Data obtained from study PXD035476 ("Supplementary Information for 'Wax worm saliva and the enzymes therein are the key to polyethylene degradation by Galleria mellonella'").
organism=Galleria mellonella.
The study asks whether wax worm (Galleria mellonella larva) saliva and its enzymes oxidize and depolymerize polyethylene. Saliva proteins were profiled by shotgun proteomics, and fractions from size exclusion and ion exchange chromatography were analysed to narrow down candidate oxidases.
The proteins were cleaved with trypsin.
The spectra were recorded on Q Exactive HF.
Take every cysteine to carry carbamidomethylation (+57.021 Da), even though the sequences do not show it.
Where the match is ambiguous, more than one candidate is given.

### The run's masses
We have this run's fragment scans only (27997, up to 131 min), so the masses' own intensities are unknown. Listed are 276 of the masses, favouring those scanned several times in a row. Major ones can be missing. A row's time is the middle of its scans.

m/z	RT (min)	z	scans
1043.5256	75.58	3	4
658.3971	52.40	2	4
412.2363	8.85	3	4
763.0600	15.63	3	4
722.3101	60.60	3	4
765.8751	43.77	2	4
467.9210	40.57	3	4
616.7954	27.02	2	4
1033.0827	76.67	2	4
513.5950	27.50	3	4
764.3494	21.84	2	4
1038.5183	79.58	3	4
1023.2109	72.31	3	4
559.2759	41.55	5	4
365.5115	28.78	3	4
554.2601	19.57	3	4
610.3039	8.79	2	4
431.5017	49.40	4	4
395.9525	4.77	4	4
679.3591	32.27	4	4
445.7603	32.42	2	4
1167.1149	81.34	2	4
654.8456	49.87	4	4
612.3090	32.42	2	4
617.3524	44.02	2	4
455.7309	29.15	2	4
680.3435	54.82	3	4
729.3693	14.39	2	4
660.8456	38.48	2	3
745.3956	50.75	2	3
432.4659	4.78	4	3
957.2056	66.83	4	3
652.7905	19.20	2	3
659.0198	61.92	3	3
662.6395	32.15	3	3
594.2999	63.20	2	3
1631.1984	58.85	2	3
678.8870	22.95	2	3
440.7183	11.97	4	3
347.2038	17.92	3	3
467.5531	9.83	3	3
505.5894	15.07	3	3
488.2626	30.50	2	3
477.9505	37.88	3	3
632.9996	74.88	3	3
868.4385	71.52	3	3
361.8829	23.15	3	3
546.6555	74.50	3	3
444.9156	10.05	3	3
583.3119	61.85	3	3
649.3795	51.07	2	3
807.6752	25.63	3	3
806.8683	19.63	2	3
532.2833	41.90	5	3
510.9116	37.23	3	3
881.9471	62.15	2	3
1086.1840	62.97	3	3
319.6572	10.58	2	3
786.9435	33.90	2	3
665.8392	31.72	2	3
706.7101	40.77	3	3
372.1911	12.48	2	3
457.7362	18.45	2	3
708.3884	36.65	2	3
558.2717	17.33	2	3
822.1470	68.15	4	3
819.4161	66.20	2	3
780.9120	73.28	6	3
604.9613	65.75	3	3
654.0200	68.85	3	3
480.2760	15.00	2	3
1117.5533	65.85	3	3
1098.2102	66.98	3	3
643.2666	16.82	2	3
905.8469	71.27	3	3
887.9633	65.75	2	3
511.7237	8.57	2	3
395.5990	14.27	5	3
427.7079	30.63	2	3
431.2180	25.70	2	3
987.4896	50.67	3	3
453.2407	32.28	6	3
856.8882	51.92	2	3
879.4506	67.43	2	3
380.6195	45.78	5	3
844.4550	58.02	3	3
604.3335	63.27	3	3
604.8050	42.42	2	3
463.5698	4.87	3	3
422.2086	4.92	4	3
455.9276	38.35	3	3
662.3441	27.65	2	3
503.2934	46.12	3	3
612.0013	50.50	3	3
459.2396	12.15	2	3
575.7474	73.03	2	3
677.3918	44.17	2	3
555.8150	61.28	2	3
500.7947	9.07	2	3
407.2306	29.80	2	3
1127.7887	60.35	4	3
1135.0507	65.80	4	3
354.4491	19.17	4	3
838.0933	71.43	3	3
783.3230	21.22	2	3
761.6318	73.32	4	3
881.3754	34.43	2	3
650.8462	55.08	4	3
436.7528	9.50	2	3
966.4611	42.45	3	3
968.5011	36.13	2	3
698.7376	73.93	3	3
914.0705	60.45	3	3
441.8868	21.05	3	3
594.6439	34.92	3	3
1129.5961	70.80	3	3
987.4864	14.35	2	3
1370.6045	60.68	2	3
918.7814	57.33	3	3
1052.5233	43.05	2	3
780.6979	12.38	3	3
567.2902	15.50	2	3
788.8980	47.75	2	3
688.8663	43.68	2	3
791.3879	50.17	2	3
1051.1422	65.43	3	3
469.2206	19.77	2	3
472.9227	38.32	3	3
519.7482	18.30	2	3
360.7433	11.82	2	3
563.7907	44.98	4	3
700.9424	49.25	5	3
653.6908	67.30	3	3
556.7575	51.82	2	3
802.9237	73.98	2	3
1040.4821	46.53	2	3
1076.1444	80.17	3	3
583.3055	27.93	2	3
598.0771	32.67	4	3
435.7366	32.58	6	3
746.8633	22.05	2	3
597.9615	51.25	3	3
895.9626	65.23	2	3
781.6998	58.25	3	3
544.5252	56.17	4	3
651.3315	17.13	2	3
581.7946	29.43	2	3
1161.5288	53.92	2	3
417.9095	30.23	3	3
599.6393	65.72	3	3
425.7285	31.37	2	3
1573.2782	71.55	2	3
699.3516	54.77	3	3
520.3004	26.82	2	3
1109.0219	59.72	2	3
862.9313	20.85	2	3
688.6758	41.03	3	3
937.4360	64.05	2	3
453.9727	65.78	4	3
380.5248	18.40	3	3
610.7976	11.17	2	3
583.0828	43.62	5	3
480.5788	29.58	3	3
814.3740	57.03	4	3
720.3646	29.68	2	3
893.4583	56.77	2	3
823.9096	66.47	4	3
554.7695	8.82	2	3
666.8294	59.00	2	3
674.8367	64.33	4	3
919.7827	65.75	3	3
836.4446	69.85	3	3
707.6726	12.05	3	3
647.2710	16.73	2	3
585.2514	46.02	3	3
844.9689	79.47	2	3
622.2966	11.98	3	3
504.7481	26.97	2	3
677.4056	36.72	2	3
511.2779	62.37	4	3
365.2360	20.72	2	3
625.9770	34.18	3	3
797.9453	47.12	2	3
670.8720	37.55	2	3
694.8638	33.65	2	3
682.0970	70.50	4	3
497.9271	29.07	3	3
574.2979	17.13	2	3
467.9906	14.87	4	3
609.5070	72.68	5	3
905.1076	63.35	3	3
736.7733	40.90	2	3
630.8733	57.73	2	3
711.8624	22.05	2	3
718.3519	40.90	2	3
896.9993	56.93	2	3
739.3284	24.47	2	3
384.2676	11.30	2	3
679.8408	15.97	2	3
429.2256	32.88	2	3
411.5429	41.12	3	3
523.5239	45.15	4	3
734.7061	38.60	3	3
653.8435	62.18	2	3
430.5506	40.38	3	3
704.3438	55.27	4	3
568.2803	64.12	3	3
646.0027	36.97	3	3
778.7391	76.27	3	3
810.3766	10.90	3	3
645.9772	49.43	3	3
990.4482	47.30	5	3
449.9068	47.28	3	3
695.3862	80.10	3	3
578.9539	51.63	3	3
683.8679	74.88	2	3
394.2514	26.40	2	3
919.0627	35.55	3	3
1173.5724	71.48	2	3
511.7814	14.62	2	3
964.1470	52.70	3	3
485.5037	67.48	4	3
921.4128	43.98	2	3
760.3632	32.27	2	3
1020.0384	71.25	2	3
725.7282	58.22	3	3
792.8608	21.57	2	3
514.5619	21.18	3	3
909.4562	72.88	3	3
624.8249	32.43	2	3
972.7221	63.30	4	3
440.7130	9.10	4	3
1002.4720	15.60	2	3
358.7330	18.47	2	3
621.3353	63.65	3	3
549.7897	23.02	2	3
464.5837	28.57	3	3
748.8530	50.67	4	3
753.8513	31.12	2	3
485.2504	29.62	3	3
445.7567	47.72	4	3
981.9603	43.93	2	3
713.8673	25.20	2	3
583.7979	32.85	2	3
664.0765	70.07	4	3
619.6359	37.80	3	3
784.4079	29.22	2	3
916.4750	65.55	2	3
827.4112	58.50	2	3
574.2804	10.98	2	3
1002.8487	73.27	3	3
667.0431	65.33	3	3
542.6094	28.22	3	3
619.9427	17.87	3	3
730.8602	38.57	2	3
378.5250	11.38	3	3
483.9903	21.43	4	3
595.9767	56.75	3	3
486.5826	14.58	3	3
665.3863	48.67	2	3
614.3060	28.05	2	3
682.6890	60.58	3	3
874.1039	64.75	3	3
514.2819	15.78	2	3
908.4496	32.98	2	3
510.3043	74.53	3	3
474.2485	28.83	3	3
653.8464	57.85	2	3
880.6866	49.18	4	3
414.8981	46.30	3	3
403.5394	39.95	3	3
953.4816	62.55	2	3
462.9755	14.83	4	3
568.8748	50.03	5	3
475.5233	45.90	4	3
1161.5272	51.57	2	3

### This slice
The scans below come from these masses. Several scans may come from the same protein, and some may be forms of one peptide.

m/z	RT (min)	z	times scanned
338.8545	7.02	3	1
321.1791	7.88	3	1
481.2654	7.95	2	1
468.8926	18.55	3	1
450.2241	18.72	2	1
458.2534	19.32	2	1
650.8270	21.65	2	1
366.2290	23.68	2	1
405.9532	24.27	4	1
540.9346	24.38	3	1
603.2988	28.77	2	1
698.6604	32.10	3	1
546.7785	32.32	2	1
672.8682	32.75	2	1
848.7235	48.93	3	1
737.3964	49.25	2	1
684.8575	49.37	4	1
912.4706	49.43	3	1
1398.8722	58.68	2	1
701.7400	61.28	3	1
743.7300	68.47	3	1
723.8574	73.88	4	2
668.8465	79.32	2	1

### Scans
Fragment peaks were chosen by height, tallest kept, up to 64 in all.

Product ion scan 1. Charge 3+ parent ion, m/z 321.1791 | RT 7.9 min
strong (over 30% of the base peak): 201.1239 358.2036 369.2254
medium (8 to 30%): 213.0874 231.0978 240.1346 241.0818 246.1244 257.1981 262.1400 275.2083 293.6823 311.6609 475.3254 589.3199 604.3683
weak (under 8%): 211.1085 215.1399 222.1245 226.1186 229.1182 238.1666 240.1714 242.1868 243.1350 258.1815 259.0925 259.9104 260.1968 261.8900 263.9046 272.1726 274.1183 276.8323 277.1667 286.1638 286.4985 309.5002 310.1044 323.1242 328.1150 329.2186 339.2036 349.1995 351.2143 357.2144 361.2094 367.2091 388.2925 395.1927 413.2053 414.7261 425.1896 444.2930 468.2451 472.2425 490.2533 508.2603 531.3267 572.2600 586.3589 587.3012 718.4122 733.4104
Hits:
1. DIEESIKK, probability 0.99
From: Annexin (AnxB9, A0A3G1T1A2)
Annotated peaks: a2 201.1239 | y6-H2O++ 358.2036 | y4 475.3254 | y2 275.2083 | y5-H2O++ 293.6823 | EE-CO internal 231.0978 | y2-H2O 257.1981 | EE-H2O internal 241.0818 | y5 604.3683 | b2 229.1182 | y2-NH3 258.1815 | y4++ 238.1666 | IK internal 242.1868 | y3 388.2925 | y6 733.4104 | IE-CO internal 215.1399 | y6++ 367.2091 | EE internal 259.0925 | y5-H2O 586.3589 | SIK internal 329.2186 | IE internal 243.1350 | b2-H2O 211.1085

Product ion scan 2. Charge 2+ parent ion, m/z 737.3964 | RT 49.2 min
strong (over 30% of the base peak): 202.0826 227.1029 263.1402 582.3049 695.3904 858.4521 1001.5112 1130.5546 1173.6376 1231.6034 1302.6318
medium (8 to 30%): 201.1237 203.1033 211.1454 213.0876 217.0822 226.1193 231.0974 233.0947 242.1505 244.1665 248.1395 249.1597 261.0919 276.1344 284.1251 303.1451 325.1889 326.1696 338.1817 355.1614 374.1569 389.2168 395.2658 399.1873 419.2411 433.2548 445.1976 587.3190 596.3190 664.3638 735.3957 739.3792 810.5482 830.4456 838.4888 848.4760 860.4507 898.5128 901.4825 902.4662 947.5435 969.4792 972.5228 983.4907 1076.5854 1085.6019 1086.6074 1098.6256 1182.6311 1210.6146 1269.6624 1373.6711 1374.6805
Hits:
1. SNVPEVLATLTDSK, probability 0.99
From: Leukocyte elastase inhibitor-like (LOC113520443, A0A6J1WYU5)
Annotated peaks: b2 202.0826 | y11 1173.6376 | y8 848.4760 | y7 735.3957 | b3-NH3 284.1251 | y9 947.5435 | y10 1076.5854 | y11++ 587.3190

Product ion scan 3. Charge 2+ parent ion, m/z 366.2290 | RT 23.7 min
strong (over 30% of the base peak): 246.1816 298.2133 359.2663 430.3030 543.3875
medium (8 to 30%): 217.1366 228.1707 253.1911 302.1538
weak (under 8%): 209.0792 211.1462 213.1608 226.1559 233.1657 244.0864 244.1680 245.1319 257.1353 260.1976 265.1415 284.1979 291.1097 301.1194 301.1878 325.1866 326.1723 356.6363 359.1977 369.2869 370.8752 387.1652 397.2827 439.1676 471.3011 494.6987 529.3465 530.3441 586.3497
Hits:
1. GMLAIVK, probability 0.95
From: Annexin (AnxB9, A0A3G1T1A2)
Annotated peaks: y5 543.3875 | y2 246.1816 | y4 430.3030 | LAI internal 298.2133 | y3 359.2663 | y2-H2O 228.1707 | ML-CO internal 217.1366 | b3 302.1538 | LAIV internal 397.2827 | AIV internal 284.1979 | IV internal 213.1608 | ML internal 245.1319

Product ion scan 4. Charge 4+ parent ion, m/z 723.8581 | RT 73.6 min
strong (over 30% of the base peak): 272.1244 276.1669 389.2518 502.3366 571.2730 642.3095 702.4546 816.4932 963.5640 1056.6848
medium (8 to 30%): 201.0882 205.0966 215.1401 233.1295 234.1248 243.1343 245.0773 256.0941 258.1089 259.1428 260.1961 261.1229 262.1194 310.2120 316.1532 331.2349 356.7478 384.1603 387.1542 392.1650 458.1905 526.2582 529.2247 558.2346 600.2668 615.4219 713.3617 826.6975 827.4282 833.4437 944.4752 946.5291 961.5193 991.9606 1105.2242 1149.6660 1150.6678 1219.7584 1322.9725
Hits:
1. ADAEALAAAGEGQWGTDESVFNSILITR, probability 0.90
From: Annexin (AnxB9, A0A3G1T1A2)
Annotated peaks: y4 502.3366 | y8 963.5640 | y7 816.4932 | y3 389.2518 | y6 702.4546 | b7 642.3095 | y2 276.1669 | b6 571.2730 | AEA internal 272.1244 | b4 387.1542 | y5 615.4219 | b5 458.1905 | y10 13C 1150.6678 | b3 258.1089 | y8-NH3 946.5291 | FN-CO internal 234.1248 | y10 1149.6660 | DE internal 245.0773 | AE internal 201.0882 | FN internal 262.1194 | ESV internal 316.1532 | y2-NH3 259.1428 | IT internal 215.1401

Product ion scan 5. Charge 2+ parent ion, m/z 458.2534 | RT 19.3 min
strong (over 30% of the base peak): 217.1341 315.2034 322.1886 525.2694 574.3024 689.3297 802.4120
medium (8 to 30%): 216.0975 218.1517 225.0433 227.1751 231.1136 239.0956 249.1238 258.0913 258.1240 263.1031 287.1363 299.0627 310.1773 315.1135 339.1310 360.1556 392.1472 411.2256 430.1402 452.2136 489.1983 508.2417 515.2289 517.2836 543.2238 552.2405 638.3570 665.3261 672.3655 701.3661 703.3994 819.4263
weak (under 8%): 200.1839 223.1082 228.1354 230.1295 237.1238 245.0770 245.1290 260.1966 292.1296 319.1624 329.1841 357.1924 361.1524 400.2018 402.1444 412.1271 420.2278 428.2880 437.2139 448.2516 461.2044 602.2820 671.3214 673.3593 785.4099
Hits:
1. ILDGPCIK, probability 0.99
From: Chymotrypsin-C-like (LOC113512770, A0ABM3MEE9)
Annotated peaks: y6 689.3297 | y5 574.3024 | y7 802.4120 | y4 517.2836 | GPC internal 315.1135 | DGPC internal 430.1402 | b2 227.1751 | y3 420.2278 | y6-H2O 671.3214 | y2 260.1966

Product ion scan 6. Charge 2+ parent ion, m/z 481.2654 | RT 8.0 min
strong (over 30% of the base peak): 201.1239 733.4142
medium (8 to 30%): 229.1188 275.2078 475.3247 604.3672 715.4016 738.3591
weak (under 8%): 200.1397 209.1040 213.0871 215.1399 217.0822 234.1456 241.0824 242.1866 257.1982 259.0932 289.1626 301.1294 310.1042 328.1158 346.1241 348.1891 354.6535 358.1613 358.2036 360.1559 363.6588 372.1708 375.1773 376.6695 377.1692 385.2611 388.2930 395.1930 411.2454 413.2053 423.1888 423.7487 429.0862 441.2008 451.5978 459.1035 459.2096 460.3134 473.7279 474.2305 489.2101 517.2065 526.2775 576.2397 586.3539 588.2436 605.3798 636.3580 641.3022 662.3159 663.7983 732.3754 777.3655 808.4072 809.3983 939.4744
Same neutral mass as scan 1, at another charge and at about the same time. The peaks in common include that scan's b2, y2, y3, y4, y5 and y6.
Hits:
1. DIEESIKK, probability 0.99
From: Annexin (AnxB9, A0A3G1T1A2)
Annotated peaks: a2 201.1239 | y6 733.4142 | y5 604.3672 | b2 229.1188 | y2 275.2078 | y6-H2O 715.4016 | y4 475.3247 | EES-H2O internal 328.1158 | y6-H2O++ 358.2036 | EES internal 346.1241 | y2-H2O 257.1982 | EE internal 259.0932 | y5-H2O 586.3539 | IK internal 242.1866 | y3 388.2930 | ES internal 217.0822 | b3 358.1613 | y7++ 423.7487 | EE-H2O internal 241.0824 | IEES internal 459.2096

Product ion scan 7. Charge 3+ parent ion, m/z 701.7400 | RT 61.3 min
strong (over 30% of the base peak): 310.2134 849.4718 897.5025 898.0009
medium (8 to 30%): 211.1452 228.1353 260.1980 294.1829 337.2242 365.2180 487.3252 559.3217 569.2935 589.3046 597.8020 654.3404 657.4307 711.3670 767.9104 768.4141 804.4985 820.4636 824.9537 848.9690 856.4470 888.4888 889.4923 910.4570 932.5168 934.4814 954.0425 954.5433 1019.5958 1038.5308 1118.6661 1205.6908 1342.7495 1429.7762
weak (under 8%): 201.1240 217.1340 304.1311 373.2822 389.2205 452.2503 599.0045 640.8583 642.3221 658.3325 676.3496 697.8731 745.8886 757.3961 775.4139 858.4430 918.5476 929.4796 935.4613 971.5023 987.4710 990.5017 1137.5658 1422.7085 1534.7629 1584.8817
Hits:
1. PVLPGPISHSVTNFGLNLLK, probability 0.99
From: Leukocyte elastase inhibitor-like (LOC113520443, A0A6J1WYU5)
Annotated peaks: y17++ 13C 898.0009 | y17++ 897.5025 | b3 310.2134 | y16++ 13C 849.4718 | y18++ 13C 954.5433 | y11 1205.6908 | y9 1019.5958 | y13 1429.7762 | y16++ 848.9690 | y2 260.1980 | y18++ 954.0425 | y15++ 820.4636 | y12 1342.7495 | y10 1118.6661 | y17-H2O++ 888.4888 | y6 657.4307 | LPGP internal 365.2180 | y7 804.4985 | y4 487.3252 | y3 373.2822 | PGPIS internal 452.2503 | y8 918.5476

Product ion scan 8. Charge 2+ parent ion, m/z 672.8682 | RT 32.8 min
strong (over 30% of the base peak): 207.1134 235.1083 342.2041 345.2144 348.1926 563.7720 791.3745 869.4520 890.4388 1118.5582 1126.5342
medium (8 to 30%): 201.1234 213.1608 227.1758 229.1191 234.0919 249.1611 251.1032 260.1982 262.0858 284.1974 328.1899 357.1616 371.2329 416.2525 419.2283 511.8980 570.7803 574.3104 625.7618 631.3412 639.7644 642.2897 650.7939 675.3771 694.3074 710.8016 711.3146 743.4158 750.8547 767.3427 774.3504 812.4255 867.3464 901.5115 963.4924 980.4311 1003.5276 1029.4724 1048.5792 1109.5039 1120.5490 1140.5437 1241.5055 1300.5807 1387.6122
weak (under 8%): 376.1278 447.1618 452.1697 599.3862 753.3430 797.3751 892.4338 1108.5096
Hits:
1. LLDLVCSQAPTK, probability 0.99
From: ATP-citrate synthase (LOC113510056, A0ABM3N141)
Annotated peaks: b3 342.2041 | y7 791.3745 | y3 345.2144 | y10 1118.5582 | y8 890.4388 | b2 227.1758 | y6 631.3412 | y9 1003.5276 | y4 416.2525 | y7-NH3 774.3504 | y3-NH3 328.1899 | CSQ internal 376.1278

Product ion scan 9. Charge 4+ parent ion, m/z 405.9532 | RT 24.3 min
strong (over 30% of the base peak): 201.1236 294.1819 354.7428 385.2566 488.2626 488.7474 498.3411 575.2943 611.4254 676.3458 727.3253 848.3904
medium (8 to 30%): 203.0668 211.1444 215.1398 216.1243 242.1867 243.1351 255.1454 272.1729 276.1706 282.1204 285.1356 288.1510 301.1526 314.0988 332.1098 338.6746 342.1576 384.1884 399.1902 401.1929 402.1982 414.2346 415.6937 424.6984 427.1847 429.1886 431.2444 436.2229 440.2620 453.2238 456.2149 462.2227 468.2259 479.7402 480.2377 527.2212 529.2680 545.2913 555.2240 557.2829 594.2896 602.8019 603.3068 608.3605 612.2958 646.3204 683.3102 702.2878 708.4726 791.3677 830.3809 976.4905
Hits:
1. SLESDLKGDTSGHFK, probability 0.99
From: Annexin (AnxB9, A0A3G1T1A2)
Annotated peaks: y8 848.3904 | y5 575.2943 | b2 201.1236 | y4 488.2626 | y2 294.1819 | y9++ 488.7474 | y6 676.3458 | y12++ 646.3204 | LE-CO internal 215.1398 | y3 431.2444 | SGH internal 282.1204 | y9 976.4905 | KGD internal 301.1526 | GHF internal 342.1576 | y10++ 545.2913 | y9-NH3++ 480.2377 | y6++ 338.6746 | y8-H2O 830.3809 | SGHF internal 429.1886 | y8++ 424.6984 | y5++ 288.1510 | DLKG internal 414.2346 | HF internal 285.1356 | KGDT internal 402.1982 | ESD-H2O internal 314.0988 | LK internal 242.1867 | y8-H2O++ 415.6937 | y3++ 216.1243 | y11++ 13C 603.3068 | b4-H2O 399.1902 | y9-H2O++ 479.7402 | y5-H2O 557.2829 | LE internal 243.1351 | y7 791.3677 | ESD internal 332.1098 | y2-H2O 276.1706 | y11-NH3++ 594.2896 | SD internal 203.0668 | y11++ 602.8019

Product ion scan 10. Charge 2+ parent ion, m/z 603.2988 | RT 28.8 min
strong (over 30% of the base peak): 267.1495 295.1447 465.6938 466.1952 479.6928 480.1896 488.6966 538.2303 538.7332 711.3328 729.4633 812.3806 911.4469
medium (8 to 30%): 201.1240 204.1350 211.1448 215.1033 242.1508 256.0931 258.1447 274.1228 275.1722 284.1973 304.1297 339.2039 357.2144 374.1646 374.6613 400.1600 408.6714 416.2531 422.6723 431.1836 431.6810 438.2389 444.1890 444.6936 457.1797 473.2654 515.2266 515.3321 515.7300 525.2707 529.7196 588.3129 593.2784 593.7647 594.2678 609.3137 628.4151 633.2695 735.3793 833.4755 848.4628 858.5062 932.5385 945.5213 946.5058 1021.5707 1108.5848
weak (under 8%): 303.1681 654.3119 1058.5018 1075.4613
Hits:
1. FFVTGESYAGK, probability 0.99
From: Carboxypeptidase (LOC113515060, A0A6J1WJY3)
Annotated peaks: a2 267.1495 | y8 812.3806 | b2 295.1447 | y9 911.4469 | y7 711.3328 | y3 275.1722 | y5 525.2707 | y4 438.2389 | y2 204.1350 | y3-NH3 258.1447 | y6 654.3119

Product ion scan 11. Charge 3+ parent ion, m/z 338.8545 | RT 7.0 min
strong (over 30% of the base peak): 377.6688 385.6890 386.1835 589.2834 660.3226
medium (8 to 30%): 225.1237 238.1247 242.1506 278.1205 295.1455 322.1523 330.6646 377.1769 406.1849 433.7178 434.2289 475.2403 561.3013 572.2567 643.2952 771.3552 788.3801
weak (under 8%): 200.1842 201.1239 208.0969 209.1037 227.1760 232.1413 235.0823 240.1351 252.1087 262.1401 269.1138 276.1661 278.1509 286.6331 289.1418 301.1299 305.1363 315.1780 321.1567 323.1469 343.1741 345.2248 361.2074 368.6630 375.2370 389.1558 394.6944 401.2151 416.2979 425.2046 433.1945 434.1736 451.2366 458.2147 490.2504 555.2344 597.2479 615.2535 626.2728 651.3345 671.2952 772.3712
Hits:
1. LLQANHYR, probability 0.99
From: Large ribosomal subunit protein eL28 (RpL28, A0A3G1T1S1)
Annotated peaks: y5 660.3226 | y6-NH3++ 386.1835 | y4 589.2834 | y3 475.2403 | y3++ 238.1247 | y6 788.3801 | LQ internal 242.1506 | y6-NH3 771.3552 | y5-NH3 643.2952 | y4-NH3 572.2567 | y4++ 295.1455 | y5-NH3++ 322.1523 | y5++ 330.6646 | ANH internal 323.1469 | NH internal 252.1087 | y2-NH3 321.1567 | y3-NH3 458.2147 | y4-NH3++ 286.6331 | y7++ 451.2366 | y6++ 394.6944 | b2 227.1760 | HY internal 301.1299

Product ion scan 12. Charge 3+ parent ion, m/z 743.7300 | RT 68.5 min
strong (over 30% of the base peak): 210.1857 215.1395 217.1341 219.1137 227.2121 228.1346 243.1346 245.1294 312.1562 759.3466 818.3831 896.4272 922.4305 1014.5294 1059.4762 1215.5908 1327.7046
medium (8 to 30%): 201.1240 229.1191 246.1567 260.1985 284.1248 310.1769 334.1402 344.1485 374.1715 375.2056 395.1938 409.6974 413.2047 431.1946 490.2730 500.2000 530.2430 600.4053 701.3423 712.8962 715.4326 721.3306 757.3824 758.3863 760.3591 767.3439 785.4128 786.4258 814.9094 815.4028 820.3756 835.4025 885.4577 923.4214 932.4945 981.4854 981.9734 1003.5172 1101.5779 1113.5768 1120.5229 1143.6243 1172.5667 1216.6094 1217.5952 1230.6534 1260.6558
Hits:
1. LEVPVDTFPSGEEIDQVLLK via the M+1 peak, probability 0.90
From: ATP-citrate synthase (LOC113510056, A0ABM3N141)
Annotated peaks: b2 243.1346 | a2 215.1395 | y12 1327.7046 | y6 715.4326 | y10 1143.6243 | y5 600.4053 | y11 1230.6534 | y2 260.1985

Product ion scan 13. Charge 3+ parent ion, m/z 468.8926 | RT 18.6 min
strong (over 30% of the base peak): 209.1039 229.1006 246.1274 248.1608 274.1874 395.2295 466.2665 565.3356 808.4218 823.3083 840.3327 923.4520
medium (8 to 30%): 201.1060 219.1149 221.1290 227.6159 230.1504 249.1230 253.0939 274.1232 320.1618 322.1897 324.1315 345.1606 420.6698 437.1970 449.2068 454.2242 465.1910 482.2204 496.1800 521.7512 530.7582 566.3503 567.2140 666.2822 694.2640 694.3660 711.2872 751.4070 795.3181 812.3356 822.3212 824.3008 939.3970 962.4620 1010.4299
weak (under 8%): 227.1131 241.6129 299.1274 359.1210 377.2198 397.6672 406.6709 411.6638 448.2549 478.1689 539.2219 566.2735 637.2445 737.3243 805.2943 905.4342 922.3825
Hits: unassigned

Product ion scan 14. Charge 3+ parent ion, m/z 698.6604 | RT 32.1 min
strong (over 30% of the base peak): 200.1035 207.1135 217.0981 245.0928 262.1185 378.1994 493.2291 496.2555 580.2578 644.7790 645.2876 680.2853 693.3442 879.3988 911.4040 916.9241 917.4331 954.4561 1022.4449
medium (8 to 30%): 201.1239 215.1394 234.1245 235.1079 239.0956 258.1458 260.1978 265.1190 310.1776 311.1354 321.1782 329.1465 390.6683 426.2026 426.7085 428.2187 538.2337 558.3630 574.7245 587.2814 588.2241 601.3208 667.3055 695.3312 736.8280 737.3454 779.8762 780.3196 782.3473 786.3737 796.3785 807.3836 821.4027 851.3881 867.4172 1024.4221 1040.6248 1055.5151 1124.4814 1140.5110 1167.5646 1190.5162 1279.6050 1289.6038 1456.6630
Hits:
1. FNPDSTHQNVFNLSN(+0.98)GSSK, probability 0.99
From: Leukocyte elastase inhibitor-like (LOC113520443, A0A6J1WYU5)
Annotated peaks: y6 580.2578 | y17++ 13C 917.4331 | b2 262.1185 | y4 378.1994 | b2-NH3 245.0928 | y17++ 916.9241 | y5 493.2291 | y9 954.4561 | y7 693.3442 | y8 807.3836 | y11 1167.5646 | a2 234.1245 | b9-NH3 1024.4221 | b10 1140.5110 | y3 321.1782

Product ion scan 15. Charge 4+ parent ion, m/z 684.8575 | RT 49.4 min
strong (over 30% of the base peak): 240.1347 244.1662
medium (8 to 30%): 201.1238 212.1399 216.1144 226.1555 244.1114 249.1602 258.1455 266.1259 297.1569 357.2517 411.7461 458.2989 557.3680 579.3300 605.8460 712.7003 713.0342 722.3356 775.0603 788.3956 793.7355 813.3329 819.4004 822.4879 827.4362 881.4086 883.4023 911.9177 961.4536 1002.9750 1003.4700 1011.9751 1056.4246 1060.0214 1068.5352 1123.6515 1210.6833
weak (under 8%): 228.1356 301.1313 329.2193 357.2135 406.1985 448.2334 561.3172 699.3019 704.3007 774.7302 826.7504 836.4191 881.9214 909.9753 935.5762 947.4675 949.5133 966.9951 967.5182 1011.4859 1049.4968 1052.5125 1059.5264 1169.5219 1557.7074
Hits:
1. GTVVGWGFNHNDQLSSTLHQVTLPK via the M+1 peak, probability 0.75
2. GTVVGWGFNHN(+0.98)DQLSSTLHQVTLPK, probability 0.15
Deamidation and a 13C precursor both add about 1 Da.
From: Chymotrypsin-C-like (LOC113512770, A0ABM3MEE9)
Annotated peaks, assuming the first: y2 244.1662 | b3-H2O 240.1347 | y7 822.4879 | b3 258.1455 | y2-H2O 226.1555 | y19+++ 13C 713.0342 | y11 1210.6833 | y7++ 411.7461 | y19+++ 712.7003 | y19++ 1068.5352 | y20+++ 13C 775.0603 | y5 557.3680 | y10 1123.6515 | TV internal 201.1238 | y19-NH3++ 1060.0214 | y11++ 605.8460 | y4 458.2989 | HQ internal 266.1259 | y3 357.2517 | y22+++ 826.7504 | a4 329.2193 | GWG internal 301.1313 | y8 935.5762 | QV internal 228.1356 | b4 357.2135 | y20+++ 774.7302

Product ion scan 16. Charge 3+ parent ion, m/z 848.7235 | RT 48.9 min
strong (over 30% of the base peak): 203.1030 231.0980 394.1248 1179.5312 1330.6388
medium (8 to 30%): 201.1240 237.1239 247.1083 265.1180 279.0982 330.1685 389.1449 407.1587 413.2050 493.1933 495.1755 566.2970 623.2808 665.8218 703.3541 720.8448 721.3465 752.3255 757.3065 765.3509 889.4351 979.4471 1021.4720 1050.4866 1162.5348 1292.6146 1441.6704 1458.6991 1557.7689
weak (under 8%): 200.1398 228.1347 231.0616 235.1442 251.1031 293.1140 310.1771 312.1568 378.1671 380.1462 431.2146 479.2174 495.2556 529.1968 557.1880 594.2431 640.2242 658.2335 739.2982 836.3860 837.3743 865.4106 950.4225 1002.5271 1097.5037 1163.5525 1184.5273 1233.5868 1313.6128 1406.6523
Hits:
1. TEVTYDDYVQPACLWHANAYK, probability 0.99
From: Chymotrypsin-C-like (LOC113512770, A0ABM3MEE9)
Annotated peaks: b2 231.0980 | y11 1330.6388 | a2 203.1030 | YDD internal 394.1248 | y6 703.3541 | y12-NH3++ 721.3465 | y12-NH3 1441.6704 | y11++ 665.8218 | y7 889.4351 | VT internal 201.1240 | b3 330.1685 | TY-CO internal 237.1239 | TY internal 265.1180 | YD internal 279.0982 | y5 566.2970 | DDYV internal 493.1933 | b4-H2O 413.2050 | TY-H2O internal 247.1083 | y12 1458.6991 | TYDD internal 495.1755 | y13 1557.7689 | PACLWH internal 765.3509 | YD-CO internal 251.1031 | b4 431.2146 | y2 310.1771 | y10 1233.5868 | VQ internal 228.1347 | y11-NH3 1313.6128 | TYD internal 380.1462 | b3-H2O 312.1568 | YDDY internal 557.1880 | y8 1002.5271 | y4 495.2556 | VTYD internal 479.2174 | DD internal 231.0616 | DYV internal 378.1671 | VQ-CO internal 200.1398

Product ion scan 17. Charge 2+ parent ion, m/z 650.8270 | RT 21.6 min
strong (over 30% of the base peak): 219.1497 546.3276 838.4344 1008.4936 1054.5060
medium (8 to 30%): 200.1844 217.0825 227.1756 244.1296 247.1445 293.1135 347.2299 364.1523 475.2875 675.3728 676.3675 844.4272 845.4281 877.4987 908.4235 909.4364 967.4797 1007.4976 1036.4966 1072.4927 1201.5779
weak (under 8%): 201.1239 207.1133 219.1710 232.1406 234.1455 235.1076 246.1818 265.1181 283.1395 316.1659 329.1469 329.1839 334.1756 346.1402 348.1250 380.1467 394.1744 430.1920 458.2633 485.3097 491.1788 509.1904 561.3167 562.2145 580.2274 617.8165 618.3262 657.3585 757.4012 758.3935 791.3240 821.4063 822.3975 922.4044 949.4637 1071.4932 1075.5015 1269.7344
Hits:
1. VFSEYEAQTVK, probability 0.99
From: Carboxypeptidase (LOC113515060, A0A6J1WJY3)
Annotated peaks: y9 1054.5060 | a2 219.1497 | y7 838.4344 | y5 546.3276 | b2 247.1445 | y6 675.3728 | y3 347.2299 | y8 967.4797 | y4 475.2875 | y10 1201.5779 | y9-H2O 1036.4966 | FSE internal 364.1523 | EY internal 293.1135 | SE internal 217.0825 | SEYE internal 509.1904 | y4-NH3 458.2633 | b3-H2O 316.1659 | b3 334.1756 | FSE-H2O internal 346.1402 | TV internal 201.1239 | y8-H2O 949.4637 | y6-H2O 657.3585 | FS-CO internal 207.1133 | EY-CO internal 265.1181 | y7-NH3 821.4063 | SEY internal 380.1467 | EAQT internal 430.1920 | EAQ internal 329.1469 | y2 246.1818 | FS internal 235.1076 | y6-H2O++ 329.1839

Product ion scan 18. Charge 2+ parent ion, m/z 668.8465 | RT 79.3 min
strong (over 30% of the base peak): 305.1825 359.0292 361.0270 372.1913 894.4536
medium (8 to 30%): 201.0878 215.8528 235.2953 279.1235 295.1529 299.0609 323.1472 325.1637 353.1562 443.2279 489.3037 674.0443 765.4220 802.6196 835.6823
Hits:
1. (-17.03)-QIFAEFEALTGK, probability 0.90
From: Annexin (AnxB9, A0A3G1T1A2)
Annotated peaks: b3 372.1913 | y3 305.1825 | y8 894.4536 | b4 443.2279 | y5 489.3037 | y7 765.4220

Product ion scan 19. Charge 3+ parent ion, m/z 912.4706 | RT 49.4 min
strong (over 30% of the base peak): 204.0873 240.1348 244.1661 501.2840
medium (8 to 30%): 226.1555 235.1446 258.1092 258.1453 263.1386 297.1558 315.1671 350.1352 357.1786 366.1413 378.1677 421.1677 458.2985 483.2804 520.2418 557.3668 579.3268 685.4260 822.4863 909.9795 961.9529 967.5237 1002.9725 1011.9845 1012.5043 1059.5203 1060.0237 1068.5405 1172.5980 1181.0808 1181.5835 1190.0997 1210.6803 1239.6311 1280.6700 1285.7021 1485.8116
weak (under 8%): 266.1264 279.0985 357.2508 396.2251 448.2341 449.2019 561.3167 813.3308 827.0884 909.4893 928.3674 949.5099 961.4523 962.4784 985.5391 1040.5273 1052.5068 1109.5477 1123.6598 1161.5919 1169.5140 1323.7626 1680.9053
Hits:
1. GTVVGWGFNHNDQLSSTLHQVTLPK, probability 0.99
From: Chymotrypsin-C-like (LOC113512770, A0ABM3MEE9)
Annotated peaks: b3-H2O 240.1348 | y2 244.1661 | b3 258.1453 | y19++ 1068.5405 | y11 1210.6803 | y7 822.4863 | b22-H2O++ 13C 1181.5835 | y6 685.4260 | y4 458.2985 | y2-H2O 226.1555 | y5 557.3668 | DQL internal 357.1786 | y22++ 1239.6311 | b22-H2O++ 1181.0808 | y12 1323.7626 | y20++ 1161.5919 | y3 357.2508 | y10 1123.6598 | HQ internal 266.1264 | y16++ 909.4893 | y15 1680.9053 | b5-H2O 396.2251

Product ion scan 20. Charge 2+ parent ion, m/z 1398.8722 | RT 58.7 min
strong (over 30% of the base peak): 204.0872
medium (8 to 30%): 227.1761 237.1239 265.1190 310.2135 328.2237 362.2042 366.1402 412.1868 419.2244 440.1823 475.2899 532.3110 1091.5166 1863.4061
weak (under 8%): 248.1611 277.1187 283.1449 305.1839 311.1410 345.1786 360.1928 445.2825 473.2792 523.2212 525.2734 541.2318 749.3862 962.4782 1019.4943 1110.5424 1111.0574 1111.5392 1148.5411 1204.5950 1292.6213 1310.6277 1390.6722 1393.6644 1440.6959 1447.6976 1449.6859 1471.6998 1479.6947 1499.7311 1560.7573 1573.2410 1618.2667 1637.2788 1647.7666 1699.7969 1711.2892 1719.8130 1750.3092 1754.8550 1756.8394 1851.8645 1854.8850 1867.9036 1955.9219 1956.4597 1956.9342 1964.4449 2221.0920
Hits: unassigned

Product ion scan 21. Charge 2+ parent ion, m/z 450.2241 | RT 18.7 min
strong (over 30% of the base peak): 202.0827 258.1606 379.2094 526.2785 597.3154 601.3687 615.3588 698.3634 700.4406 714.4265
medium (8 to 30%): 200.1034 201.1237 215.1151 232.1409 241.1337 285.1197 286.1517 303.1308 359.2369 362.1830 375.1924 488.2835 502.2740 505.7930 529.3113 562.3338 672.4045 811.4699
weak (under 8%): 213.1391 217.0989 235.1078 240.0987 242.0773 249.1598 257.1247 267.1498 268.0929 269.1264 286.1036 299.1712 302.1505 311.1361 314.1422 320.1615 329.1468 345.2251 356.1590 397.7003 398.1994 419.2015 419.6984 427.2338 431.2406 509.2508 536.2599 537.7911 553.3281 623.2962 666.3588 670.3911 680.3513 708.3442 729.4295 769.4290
Hits:
1. SNTAFFGR, probability 0.99
From: Chymotrypsin-C-like (LOC113512770, A0ABM3MEE9)
Annotated peaks: y4 526.2785 | y5 597.3154 | y6 698.3634 | y3 379.2094 | b2 202.0827 | b3-H2O 285.1197 | y2 232.1409 | y3-NH3 362.1830 | y2-NH3 215.1151 | b3 303.1308 | y4-NH3 509.2508 | y7-H2O++ 397.7003 | y6-H2O 680.3513 | TAF internal 320.1615 | TAF-H2O internal 302.1505 | b4-H2O 356.1590 | b3-NH3 286.1036

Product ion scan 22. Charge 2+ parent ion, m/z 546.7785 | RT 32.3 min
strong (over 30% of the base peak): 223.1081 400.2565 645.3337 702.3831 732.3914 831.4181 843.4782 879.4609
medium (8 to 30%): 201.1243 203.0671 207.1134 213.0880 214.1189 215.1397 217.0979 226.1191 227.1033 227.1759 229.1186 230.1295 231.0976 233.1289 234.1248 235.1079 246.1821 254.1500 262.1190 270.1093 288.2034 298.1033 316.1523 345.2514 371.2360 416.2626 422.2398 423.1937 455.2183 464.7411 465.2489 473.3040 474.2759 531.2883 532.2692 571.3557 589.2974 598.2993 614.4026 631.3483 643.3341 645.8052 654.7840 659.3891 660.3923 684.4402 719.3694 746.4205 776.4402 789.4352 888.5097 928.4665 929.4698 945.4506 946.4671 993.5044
Hits:
1. YPEIDLGER via the M+1 peak, probability 0.99
From: Carboxypeptidase (LOC113515060, A0A6J1WJY3)
Annotated peaks: y7 831.4181 | y6 702.3831 | y8++ 464.7411 | y5 589.2974 | y8 13C 929.4698 | y8 928.4665 | y4 474.2759 | a2 233.1289

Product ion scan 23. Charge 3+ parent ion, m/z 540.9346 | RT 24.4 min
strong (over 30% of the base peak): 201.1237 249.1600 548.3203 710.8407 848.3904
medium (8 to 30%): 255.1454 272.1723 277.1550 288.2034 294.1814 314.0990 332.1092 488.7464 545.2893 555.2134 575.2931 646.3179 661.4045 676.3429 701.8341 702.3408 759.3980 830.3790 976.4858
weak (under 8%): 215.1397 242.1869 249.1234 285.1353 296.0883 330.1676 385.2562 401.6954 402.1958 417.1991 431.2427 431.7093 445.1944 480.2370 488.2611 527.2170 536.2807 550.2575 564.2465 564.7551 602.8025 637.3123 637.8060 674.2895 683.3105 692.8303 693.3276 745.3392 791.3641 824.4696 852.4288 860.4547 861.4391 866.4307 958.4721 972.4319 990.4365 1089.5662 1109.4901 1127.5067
Same neutral mass as scan 9, at another charge and at about the same time. Recurring here: scan 9's y6, y7, y8, y9, y9++, y10++, y11++ and y12++.
Hits:
1. SLESDLKGDTSGHFK, probability 0.99
From: Annexin (AnxB9, A0A3G1T1A2)
Annotated peaks: y8 848.3904 | b2 201.1237 | y13++ 710.8407 | y9 976.4858 | y13-H2O++ 13C 702.3408 | y13-H2O++ 701.8341 | ESD internal 332.1092 | y12++ 646.3179 | y6 676.3429 | y2 294.1814 | y9++ 488.7464 | ESD-H2O internal 314.0990 | y10++ 545.2893 | y8-H2O 830.3790 | y2-NH3 277.1550 | y5 575.2931 | y4 488.2611 | y7 791.3641 | b4 417.1991 | y11++ 602.8025 | LK internal 242.1869 | y3 431.2427 | KGDT internal 402.1958 | y12-NH3++ 637.8060 | y10 1089.5662 | HF internal 285.1353 | y12-H2O++ 637.3123 | y9-NH3++ 480.2370 | y9-H2O 958.4721 | LESD internal 445.1944 | b3 330.1676 | y10-H2O++ 536.2807

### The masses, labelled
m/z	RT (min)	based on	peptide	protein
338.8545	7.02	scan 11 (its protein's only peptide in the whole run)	LLQANHYR	RpL28 (rests on one peptide)
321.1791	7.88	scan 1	DIEESIKK	AnxB9
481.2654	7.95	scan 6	DIEESIKK	AnxB9
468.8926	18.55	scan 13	no label	-
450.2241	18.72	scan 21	SNTAFFGR	Chymotrypsin-C-like (A0ABM3MEE9)
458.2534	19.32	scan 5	ILDGPCIK	Chymotrypsin-C-like (A0ABM3MEE9)
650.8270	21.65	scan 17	VFSEYEAQTVK	Carboxypeptidase (A0A6J1WJY3)
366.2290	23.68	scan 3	GMLAIVK	AnxB9
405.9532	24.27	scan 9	SLESDLKGDTSGHFK	AnxB9
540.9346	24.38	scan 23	SLESDLKGDTSGHFK	AnxB9
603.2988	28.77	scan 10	FFVTGESYAGK	Carboxypeptidase (A0A6J1WJY3)
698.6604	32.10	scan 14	FNPDSTHQNVFNLSN(+0.98)GSSK	Leukocyte elastase inhibitor-like (A0A6J1WYU5)
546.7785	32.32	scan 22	YPEIDLGER via the M+1 peak	Carboxypeptidase (A0A6J1WJY3)
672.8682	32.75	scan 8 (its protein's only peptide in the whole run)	LLDLVCSQAPTK	ATP-citrate synthase (A0ABM3N141) (rests on one peptide)
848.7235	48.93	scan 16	TEVTYDDYVQPACLWHANAYK	Chymotrypsin-C-like (A0ABM3MEE9)
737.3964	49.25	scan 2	SNVPEVLATLTDSK	Leukocyte elastase inhibitor-like (A0A6J1WYU5)
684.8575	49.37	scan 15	GTVVGWGFNHNDQLSSTLHQVTLPK via the M+1 peak (uncertain)	Chymotrypsin-C-like (A0ABM3MEE9)
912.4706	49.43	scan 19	GTVVGWGFNHNDQLSSTLHQVTLPK	Chymotrypsin-C-like (A0ABM3MEE9)
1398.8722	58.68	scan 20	no label	-
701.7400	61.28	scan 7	PVLPGPISHSVTNFGLNLLK	Leukocyte elastase inhibitor-like (A0A6J1WYU5)
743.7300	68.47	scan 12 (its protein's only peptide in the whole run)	LEVPVDTFPSGEEIDQVLLK via the M+1 peak	ATP-citrate synthase (A0ABM3N141) (rests on one peptide)
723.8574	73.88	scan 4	ADAEALAAAGEGQWGTDESVFNSILITR	AnxB9
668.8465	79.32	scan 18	(-17.03)-QIFAEFEALTGK	AnxB9

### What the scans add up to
- Scans 1, 3, 4, 6, 9, 18 and 23: 5 peptides of Annexin (AnxB9, A0A3G1T1A2). These scans cover residues 142-156, 180-207, 214-233 and 242-248 of its 323 residues.
- Scans 2, 7 and 14: 3 peptides of Leukocyte elastase inhibitor-like (LOC113520443, A0A6J1WYU5). These scans cover residues 145-164, 318-336 and 380-393 of its 519 residues.
- Scans 5, 15, 16, 19 and 21: 4 peptides of Chymotrypsin-C-like (LOC113512770, A0ABM3MEE9). These scans cover residues 286-306 and 315-355 of its 444 residues.
- Scans 8 and 12: 2 peptides of ATP-citrate synthase (LOC113510056, A0ABM3N141). These scans cover residues 151-170 and 457-468 of its 1087 residues.
- Scans 10, 17 and 22: 3 peptides of Carboxypeptidase (LOC113515060, A0A6J1WJY3). These scans cover residues 24-32, 196-206 and 263-273 of its 473 residues.